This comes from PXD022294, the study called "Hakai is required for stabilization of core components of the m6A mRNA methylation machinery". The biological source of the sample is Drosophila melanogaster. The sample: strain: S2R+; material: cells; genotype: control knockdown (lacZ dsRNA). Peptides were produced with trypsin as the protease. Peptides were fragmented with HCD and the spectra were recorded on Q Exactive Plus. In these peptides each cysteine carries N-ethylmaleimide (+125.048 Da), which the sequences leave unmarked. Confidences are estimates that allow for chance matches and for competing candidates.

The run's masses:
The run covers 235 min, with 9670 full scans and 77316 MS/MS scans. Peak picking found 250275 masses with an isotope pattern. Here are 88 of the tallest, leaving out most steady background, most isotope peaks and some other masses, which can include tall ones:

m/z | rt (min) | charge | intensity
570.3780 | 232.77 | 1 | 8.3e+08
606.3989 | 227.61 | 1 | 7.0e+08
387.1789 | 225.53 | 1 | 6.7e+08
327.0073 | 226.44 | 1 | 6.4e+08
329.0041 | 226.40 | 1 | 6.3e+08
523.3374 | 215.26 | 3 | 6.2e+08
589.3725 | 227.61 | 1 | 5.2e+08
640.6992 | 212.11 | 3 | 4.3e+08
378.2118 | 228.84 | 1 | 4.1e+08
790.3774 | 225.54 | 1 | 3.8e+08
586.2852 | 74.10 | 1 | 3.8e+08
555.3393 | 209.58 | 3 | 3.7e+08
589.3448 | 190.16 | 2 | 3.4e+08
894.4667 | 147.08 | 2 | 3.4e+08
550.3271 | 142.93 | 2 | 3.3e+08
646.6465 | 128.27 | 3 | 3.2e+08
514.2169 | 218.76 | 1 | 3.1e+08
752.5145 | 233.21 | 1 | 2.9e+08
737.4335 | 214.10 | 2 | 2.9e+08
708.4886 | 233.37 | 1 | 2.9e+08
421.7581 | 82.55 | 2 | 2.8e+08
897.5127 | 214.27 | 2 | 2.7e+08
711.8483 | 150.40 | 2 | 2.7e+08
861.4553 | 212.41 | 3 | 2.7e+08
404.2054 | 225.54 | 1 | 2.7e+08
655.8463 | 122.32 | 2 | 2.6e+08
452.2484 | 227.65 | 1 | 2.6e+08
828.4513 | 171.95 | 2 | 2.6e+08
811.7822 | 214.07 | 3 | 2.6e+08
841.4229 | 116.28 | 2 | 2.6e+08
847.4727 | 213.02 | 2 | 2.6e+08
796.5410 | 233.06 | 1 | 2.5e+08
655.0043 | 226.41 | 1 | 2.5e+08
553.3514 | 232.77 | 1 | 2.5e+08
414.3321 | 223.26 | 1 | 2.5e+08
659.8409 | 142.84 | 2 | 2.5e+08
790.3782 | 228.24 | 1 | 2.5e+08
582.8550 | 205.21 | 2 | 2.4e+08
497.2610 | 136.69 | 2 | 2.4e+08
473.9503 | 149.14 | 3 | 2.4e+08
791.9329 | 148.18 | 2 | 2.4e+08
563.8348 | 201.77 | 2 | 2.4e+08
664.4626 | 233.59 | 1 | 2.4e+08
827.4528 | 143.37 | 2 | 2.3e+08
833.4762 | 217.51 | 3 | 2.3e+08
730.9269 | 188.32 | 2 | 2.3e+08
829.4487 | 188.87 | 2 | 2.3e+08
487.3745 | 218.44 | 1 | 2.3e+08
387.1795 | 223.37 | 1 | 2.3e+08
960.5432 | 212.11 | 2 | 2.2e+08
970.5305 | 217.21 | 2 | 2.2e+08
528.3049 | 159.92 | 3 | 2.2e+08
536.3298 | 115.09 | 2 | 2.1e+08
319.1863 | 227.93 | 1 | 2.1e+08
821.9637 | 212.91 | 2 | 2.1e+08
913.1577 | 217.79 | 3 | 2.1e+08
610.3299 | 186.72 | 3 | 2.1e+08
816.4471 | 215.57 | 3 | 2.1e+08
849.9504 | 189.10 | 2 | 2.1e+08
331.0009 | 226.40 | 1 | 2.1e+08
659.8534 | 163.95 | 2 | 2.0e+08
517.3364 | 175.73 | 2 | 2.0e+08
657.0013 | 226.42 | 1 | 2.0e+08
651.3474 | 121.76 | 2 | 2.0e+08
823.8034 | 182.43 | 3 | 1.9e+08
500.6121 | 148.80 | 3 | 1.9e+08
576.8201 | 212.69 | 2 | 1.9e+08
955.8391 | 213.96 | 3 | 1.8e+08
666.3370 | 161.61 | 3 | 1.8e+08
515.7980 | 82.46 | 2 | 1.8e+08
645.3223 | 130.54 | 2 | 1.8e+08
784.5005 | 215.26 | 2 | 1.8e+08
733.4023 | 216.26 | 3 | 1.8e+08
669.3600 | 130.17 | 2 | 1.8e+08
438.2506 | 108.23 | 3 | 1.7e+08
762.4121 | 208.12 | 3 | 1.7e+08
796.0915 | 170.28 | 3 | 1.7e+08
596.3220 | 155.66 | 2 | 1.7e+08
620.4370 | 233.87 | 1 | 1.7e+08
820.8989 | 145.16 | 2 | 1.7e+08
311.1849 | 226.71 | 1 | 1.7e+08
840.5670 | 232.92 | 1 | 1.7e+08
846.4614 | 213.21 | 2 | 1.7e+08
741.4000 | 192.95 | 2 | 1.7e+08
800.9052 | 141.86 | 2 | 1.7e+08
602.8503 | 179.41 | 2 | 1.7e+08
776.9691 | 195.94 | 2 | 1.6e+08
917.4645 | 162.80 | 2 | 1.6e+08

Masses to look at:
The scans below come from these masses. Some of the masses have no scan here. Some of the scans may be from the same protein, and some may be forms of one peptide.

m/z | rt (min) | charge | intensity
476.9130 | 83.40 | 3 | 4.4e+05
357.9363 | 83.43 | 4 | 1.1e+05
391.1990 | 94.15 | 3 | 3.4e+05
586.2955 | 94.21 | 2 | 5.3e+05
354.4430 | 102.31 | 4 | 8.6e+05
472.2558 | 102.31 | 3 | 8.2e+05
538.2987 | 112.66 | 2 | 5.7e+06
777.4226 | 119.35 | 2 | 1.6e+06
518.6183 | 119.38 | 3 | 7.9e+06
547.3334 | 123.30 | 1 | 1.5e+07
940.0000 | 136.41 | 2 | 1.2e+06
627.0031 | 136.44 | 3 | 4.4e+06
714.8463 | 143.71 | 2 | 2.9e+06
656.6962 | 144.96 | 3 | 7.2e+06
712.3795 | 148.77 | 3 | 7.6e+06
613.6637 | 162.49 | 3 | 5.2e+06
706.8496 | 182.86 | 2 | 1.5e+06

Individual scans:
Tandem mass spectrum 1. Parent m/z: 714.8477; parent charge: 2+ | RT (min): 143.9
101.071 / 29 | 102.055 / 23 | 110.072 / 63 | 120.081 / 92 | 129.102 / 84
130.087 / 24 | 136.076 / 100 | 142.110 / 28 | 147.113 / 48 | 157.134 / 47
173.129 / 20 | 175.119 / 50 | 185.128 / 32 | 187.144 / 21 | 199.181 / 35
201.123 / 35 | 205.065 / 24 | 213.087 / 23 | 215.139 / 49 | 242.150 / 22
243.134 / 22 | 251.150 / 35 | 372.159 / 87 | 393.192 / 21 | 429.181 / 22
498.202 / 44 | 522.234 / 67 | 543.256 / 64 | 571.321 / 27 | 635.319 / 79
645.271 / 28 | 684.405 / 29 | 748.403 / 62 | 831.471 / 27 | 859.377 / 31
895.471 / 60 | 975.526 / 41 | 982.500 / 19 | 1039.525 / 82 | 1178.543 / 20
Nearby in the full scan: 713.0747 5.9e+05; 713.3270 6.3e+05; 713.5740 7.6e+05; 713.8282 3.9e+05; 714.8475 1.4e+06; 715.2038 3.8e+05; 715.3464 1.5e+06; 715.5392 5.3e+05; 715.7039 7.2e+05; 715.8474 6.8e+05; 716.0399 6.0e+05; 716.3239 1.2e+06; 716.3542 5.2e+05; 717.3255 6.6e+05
Top candidate: ELM[+15.9949]GSFLLEM[+15.9949]AR (0.99)
Source protein: Uncharacterized protein, isoform B (EP(2)2054, A1Z9K0)
Fragment ions:
y1	175.119
y3	393.192
y4	522.234
y5	635.319
y6	748.403
y7	895.471
y8	982.500
y9	1039.525
b2	243.134
y5-CH4SO	571.321
y6-CH4SO	684.405
y7-CH4SO	831.471
y9-CH4SO	975.526
b3-H2O	372.159
b4-H2O	429.181
a1	102.055
a2	215.139
int M[+15.9949]G	205.065
Imm-F	120.081

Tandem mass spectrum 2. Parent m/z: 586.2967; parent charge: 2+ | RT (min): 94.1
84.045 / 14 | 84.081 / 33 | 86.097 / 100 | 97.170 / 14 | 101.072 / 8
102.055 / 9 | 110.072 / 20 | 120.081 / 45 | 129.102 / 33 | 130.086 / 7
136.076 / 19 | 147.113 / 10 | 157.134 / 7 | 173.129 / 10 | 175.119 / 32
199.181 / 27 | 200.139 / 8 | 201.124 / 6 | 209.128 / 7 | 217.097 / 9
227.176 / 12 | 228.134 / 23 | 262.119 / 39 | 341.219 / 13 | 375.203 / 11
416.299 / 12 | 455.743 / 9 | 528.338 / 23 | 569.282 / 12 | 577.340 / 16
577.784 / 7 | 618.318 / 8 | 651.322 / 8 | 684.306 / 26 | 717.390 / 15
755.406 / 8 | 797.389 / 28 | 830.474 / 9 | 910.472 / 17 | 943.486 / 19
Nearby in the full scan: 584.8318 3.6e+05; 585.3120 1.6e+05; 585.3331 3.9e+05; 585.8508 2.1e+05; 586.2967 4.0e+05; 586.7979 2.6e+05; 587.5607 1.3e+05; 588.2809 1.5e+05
Top candidate: FNLLDEQHR (0.99)
Source protein: Uncharacterized protein, isoform B (EP(2)2054, A1Z9K0)
Fragment ions:
y1	175.119
y4	569.282
y5	684.306
y6	797.389
y7	910.472
y7^2	455.743
b2	262.119
b3	375.203
prec-NH3^2	577.784
int LL-CO	199.181
int NL-CO	200.139
int LL	227.176
int NL	228.134
int NLL	341.219
Imm-E-H2O	84.045
Imm-L/I	86.097
Imm-Q	101.072
Imm-E	102.055
Imm-H	110.072
Imm-F	120.081

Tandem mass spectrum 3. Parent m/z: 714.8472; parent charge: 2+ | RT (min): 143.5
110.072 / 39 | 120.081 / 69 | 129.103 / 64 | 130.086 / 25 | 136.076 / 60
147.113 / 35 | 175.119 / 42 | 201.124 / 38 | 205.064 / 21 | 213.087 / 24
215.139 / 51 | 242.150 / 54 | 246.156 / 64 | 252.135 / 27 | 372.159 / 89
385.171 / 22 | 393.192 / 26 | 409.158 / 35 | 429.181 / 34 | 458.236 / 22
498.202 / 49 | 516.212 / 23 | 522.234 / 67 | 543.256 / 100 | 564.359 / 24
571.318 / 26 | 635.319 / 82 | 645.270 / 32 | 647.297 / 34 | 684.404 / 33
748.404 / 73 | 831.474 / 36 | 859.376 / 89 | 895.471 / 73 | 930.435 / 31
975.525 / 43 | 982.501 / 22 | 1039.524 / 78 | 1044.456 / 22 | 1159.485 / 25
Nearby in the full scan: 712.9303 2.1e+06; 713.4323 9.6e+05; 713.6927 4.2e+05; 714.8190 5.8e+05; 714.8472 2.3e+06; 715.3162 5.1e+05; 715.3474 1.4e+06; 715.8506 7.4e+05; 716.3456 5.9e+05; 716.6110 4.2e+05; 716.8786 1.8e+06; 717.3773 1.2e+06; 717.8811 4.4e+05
The same precursor as scan 1 and at about the same time. Recurring here: scan 1's y1, y3, y4, y5, y6, y7, y8 and y9.
Top candidate: ELM[+15.9949]GSFLLEM[+15.9949]AR (0.99)
Source protein: Uncharacterized protein, isoform B (EP(2)2054, A1Z9K0)
Fragment ions:
y1	175.119
y2	246.156
y3	393.192
y4	522.234
y5	635.319
y6	748.404
y7	895.471
y8	982.501
y9	1039.524
y4-CH4SO	458.236
y5-CH4SO	571.318
y6-CH4SO	684.404
y7-CH4SO	831.474
y9-CH4SO	975.525
b3-H2O	372.159
b4-H2O	429.181
b5-H2O	516.212
a2	215.139
int M[+15.9949]G	205.064
Imm-F	120.081

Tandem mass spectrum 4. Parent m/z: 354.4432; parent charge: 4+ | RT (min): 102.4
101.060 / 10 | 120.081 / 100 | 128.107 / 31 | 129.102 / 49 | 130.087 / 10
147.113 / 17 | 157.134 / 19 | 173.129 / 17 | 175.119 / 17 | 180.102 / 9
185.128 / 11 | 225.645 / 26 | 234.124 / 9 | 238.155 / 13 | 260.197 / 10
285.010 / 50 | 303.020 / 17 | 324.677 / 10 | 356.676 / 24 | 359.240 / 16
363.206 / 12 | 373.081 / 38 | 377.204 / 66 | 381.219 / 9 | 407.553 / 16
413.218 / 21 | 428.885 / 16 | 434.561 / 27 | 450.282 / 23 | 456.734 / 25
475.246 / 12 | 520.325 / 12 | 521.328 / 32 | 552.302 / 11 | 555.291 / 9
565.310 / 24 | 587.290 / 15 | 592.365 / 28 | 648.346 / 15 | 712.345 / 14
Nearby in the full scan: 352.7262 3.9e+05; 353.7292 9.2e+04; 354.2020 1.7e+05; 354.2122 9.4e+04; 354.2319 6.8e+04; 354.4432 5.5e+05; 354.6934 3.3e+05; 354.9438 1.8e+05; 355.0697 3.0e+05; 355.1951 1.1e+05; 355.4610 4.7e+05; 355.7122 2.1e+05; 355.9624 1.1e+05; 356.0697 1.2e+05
Top candidate: IKNFSLM[+15.9949]DFRK (0.99)
Source protein: Uncharacterized protein, isoform B (EP(2)2054, A1Z9K0)
Fragment ions:
y1	147.113
y3	450.282
y3^2	225.645
y4	565.310
y5	712.345
y5^2	356.676
y6^2	413.218
y7^2	456.734
y9^2	587.290
y10^3	434.561
y1-H2O	129.102
y1-NH3	130.087
y5-CH4SO	648.346
y5-CH4SO^2	324.677
y6-CH4SO^2	381.219
y9-CH4SO^2	555.291
Imm-F	120.081

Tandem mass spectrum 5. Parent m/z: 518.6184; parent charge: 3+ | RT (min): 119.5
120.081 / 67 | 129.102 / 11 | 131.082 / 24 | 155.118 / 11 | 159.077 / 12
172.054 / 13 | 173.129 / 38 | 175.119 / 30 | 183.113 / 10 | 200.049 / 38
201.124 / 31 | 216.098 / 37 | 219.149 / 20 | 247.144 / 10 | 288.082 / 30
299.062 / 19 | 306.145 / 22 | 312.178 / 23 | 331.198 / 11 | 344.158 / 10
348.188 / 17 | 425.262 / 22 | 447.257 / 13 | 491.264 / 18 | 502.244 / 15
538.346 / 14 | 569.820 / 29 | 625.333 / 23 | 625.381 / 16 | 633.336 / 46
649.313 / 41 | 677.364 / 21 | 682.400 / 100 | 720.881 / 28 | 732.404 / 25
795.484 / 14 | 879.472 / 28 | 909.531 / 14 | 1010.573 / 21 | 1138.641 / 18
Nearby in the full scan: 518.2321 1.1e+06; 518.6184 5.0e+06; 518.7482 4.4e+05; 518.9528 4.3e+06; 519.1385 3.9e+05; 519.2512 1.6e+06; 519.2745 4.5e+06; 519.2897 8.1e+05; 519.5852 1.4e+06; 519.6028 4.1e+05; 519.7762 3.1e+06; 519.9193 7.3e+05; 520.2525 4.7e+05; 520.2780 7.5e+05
Top candidate: LSSQGATNIGSLLHR (0.99)
Source protein: Uncharacterized protein, isoform B (EP(2)2054, A1Z9K0)
Fragment ions:
y1	175.119
y2	312.178
y3	425.262
y4	538.346
y5	625.381
y6	682.400
y7	795.484
y8	909.531
y9	1010.573
y11	1138.641
y11^2	569.820
y13^2	677.364
y14^2	720.881
b2	201.124
y12-NH3^2	625.333
b2-H2O	183.113
a2	173.129
int SQ	216.098
int SQGA	344.158
Likely also present: SAFVWVSGGK (2+), giving b2 159.077, b3 306.145, y4 348.188, y5 447.257, y6 633.336, y7 732.404, y8 879.472

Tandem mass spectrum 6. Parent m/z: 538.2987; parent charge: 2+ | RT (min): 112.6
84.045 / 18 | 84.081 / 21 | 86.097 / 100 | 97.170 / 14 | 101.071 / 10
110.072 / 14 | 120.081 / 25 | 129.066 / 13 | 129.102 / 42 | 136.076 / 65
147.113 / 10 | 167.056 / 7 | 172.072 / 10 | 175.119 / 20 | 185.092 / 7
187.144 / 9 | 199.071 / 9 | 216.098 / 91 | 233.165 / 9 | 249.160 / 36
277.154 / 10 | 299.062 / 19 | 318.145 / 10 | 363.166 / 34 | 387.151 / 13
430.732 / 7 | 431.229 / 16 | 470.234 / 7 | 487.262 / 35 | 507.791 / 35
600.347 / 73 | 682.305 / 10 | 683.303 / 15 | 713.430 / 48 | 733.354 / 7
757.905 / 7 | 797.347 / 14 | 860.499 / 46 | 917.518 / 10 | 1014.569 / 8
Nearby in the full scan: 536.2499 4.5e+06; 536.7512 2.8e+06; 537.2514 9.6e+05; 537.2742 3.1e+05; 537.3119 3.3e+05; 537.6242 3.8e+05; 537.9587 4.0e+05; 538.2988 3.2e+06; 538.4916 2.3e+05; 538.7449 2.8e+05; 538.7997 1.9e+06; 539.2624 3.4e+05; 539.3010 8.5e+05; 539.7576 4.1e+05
Top candidate: TNFLINTPR (0.99)
Source protein: Uncharacterized protein, isoform B (EP(2)2054, A1Z9K0)
Fragment ions:
y1	175.119
y4	487.262
y5	600.347
y6	713.430
y7	860.499
b2	216.098
b3	363.166
y4-NH3	470.234
b2-NH3	199.071
Imm-L/I	86.097
Imm-F	120.081

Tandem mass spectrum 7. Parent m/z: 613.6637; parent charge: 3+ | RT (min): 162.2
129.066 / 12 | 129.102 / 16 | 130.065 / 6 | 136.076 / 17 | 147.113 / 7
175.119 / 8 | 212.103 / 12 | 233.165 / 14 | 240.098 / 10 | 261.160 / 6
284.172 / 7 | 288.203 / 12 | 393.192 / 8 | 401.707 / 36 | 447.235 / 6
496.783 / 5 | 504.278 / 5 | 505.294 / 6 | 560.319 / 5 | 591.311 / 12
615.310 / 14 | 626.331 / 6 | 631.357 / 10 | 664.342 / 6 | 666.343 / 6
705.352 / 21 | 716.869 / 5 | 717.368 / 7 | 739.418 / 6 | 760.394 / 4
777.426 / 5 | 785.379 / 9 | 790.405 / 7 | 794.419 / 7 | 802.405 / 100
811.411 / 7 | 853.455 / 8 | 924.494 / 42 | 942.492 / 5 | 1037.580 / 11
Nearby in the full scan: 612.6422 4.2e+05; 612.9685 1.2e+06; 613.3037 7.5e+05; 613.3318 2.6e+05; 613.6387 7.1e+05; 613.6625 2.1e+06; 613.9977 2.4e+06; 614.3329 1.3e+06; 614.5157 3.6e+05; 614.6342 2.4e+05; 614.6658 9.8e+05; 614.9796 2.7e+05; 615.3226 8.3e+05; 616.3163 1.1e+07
Top candidate: LFEVHLNALPNSSEIR (0.99)
Source protein: Uncharacterized protein, isoform B (EP(2)2054, A1Z9K0)
Fragment ions:
y1	175.119
y2	288.203
y4	504.278
y5	591.311
y6	705.352
y7	802.405
y7^2	401.707
b2	261.160
b5	626.331
b6	739.418
b7	853.455
b8	924.494
b9	1037.580
y7-NH3	785.379
y7-NH3^2	393.192
a2	233.165
int PN	212.103
Likely also present: EQFTFDKFYALYHK (3+), giving y1 147.113, y2 284.172, y3 447.235, y4 560.319, y5 631.357, y6 794.419

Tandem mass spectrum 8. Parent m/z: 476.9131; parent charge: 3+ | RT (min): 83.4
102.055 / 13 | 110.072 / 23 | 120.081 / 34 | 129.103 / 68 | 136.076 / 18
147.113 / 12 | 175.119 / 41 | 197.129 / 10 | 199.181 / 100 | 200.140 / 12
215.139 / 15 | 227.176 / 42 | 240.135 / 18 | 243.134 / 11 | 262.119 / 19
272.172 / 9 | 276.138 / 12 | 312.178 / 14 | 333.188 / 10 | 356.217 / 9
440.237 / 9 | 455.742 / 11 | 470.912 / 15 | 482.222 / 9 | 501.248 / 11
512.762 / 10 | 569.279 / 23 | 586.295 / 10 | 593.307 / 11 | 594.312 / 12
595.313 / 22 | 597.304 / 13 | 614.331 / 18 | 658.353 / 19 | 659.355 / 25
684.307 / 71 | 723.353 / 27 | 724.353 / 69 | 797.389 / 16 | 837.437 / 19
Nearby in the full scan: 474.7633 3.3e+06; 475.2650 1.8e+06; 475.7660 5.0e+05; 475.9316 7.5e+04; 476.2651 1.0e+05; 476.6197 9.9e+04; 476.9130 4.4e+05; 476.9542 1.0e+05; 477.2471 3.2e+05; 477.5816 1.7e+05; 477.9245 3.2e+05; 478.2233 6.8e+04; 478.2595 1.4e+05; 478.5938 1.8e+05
Against scan 2, this peptide measures about 257.14 Da heavier. Recurring here: that scan's y1, y4, y5, y6 and y7^2.
Top candidate: EKFNLLDEQHR (0.99)
Source protein: Uncharacterized protein, isoform B (EP(2)2054, A1Z9K0)
Fragment ions:
y1	175.119
y2	312.178
y3	440.237
y4	569.279
y5	684.307
y6	797.389
y7^2	455.742
y8^2	512.762
y9^2	586.295
y4-H2O^2	276.138
b2-H2O	240.135
b4-H2O	501.248
b5-H2O	614.331
a1	102.055
prec-H2O^3	470.912
Imm-H	110.072
Imm-F	120.081

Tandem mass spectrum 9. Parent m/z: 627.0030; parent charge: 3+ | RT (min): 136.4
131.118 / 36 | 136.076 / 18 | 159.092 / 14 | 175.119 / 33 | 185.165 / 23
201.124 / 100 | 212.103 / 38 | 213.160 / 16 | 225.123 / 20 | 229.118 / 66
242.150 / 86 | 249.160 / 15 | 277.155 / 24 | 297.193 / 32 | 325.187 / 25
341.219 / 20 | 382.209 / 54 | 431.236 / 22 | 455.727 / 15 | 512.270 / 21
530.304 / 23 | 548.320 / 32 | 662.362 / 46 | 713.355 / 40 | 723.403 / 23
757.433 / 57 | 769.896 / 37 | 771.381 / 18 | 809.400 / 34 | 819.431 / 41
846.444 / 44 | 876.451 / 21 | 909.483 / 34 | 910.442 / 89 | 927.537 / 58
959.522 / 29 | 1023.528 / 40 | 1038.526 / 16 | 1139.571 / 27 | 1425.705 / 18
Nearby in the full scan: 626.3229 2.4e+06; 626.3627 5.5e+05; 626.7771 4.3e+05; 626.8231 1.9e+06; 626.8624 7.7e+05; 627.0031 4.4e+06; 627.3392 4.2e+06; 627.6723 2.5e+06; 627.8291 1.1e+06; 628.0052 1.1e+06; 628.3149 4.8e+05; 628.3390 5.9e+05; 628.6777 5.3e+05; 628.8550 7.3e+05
Top candidate: LQVISAQTEWYVDKAK (0.90)
Source protein: Uncharacterized protein, isoform B (EP(2)2054, A1Z9K0)
Fragment ions:
y6	723.403
y7	909.483
y8	1038.526
y9	1139.571
y12	1425.705
y12^2	713.355
y13^2	769.896
y14^2	819.431
b2	242.150
b3	341.219
y2-NH3	201.124
b2-NH3	225.123
Imm-Y	136.076
Imm-W	159.092

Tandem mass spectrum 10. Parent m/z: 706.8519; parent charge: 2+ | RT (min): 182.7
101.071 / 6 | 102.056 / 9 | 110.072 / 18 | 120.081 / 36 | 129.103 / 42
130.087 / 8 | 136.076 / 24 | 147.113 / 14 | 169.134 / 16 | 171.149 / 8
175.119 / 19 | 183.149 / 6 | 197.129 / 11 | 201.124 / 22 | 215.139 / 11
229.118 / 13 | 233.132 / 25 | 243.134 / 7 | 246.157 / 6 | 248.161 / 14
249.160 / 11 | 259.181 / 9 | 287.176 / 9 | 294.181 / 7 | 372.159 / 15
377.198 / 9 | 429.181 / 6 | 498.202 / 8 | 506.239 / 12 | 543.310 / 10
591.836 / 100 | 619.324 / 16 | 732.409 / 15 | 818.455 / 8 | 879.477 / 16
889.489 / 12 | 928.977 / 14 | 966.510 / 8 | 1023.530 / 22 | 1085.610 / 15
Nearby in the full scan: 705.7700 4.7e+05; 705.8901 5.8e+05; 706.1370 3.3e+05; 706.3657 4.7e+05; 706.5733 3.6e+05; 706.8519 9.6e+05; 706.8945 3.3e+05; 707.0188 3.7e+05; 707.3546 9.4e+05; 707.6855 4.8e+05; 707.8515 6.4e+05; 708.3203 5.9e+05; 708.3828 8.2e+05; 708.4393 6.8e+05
Compared with scan 3, this peptide measures about 15.99 Da lighter. The peaks in common include that scan's y1 and y2. Shifted by that mass: scan 3's y3 to 377.198, y4 to 506.239, y5 to 619.324, y6 to 732.409, y7 to 879.477.
Top candidate: ELM[+15.9949]GSFLLEMAR (0.99)
Source protein: Uncharacterized protein, isoform B (EP(2)2054, A1Z9K0)
Fragment ions:
y1	175.119
y2	246.157
y3	377.198
y4	506.239
y5	619.324
y6	732.409
y7	879.477
y8	966.510
y9	1023.530
b2	243.134
b3-H2O	372.159
b4-H2O	429.181
a1	102.056
a2	215.139
Imm-F	120.081

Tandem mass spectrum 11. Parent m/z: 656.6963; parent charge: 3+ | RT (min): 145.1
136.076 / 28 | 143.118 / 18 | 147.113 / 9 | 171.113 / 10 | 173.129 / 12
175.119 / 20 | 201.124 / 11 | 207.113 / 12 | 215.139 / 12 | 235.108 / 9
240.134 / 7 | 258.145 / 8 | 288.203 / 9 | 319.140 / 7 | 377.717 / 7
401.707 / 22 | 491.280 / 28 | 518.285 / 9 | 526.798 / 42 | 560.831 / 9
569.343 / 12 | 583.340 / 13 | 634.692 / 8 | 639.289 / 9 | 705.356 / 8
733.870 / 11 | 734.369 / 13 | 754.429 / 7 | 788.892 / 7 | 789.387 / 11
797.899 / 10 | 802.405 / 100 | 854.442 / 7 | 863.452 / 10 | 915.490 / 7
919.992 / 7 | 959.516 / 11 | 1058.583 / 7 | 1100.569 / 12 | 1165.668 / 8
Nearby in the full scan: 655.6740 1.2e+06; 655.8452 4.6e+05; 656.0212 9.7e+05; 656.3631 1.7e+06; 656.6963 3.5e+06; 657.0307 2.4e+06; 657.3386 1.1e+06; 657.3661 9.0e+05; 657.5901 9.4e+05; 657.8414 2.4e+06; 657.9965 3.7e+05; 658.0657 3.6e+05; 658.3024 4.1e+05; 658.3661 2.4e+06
Top candidate: KLFEVHLNALPNSSEIR picked at isotope +1 (0.99)
Source protein: Uncharacterized protein, isoform B (EP(2)2054, A1Z9K0)
Fragment ions:
y1	175.119
y2	288.203
y6	705.356
y7	802.405
y7^2	401.707
y8	915.490
y10	1100.569
y15^2	863.452
y16^2	919.992
b6	754.429
b6^2	377.717
b8^2	491.280
b9^2	526.798
b10	1165.668
b10^2	583.340
y15-H2O^2	854.442
b9-NH3^2	518.285

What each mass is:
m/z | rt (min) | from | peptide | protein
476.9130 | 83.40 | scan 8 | EKFNLLDEQHR | Uncharacterized protein, isoform B (A1Z9K0)
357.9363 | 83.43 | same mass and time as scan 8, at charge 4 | EKFNLLDEQHR | Uncharacterized protein, isoform B (A1Z9K0)
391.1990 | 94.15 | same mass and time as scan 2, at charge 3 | FNLLDEQHR | Uncharacterized protein, isoform B (A1Z9K0)
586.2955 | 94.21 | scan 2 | FNLLDEQHR | Uncharacterized protein, isoform B (A1Z9K0)
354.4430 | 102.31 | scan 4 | IKNFSLM[+15.9949]DFRK | Uncharacterized protein, isoform B (A1Z9K0)
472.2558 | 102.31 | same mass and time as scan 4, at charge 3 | IKNFSLM[+15.9949]DFRK | Uncharacterized protein, isoform B (A1Z9K0)
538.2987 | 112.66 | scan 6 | TNFLINTPR | Uncharacterized protein, isoform B (A1Z9K0)
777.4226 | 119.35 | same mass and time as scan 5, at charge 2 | LSSQGATNIGSLLHR | Uncharacterized protein, isoform B (A1Z9K0)
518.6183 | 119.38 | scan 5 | LSSQGATNIGSLLHR | Uncharacterized protein, isoform B (A1Z9K0)
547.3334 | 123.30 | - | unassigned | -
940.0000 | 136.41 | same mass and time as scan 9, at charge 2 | LQVISAQTEWYVDKAK | Uncharacterized protein, isoform B (A1Z9K0)
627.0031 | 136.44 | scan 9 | LQVISAQTEWYVDKAK | Uncharacterized protein, isoform B (A1Z9K0)
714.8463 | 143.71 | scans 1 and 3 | ELM[+15.9949]GSFLLEM[+15.9949]AR | Uncharacterized protein, isoform B (A1Z9K0)
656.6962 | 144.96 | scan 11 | KLFEVHLNALPNSSEIR picked at isotope +1 | Uncharacterized protein, isoform B (A1Z9K0)
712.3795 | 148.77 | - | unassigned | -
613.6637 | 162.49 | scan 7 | LFEVHLNALPNSSEIR | Uncharacterized protein, isoform B (A1Z9K0)
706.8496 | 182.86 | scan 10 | ELM[+15.9949]GSFLLEMAR | Uncharacterized protein, isoform B (A1Z9K0)

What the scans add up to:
- Scans 1, 2, 3, 4, 5, 6, 7, 8, 9, 10 and 11: 9 peptides of Uncharacterized protein, isoform B (EP(2)2054, A1Z9K0). These scans cover residues 55-82, 85-101, 104-127 and 134-155 of its 1333 residues.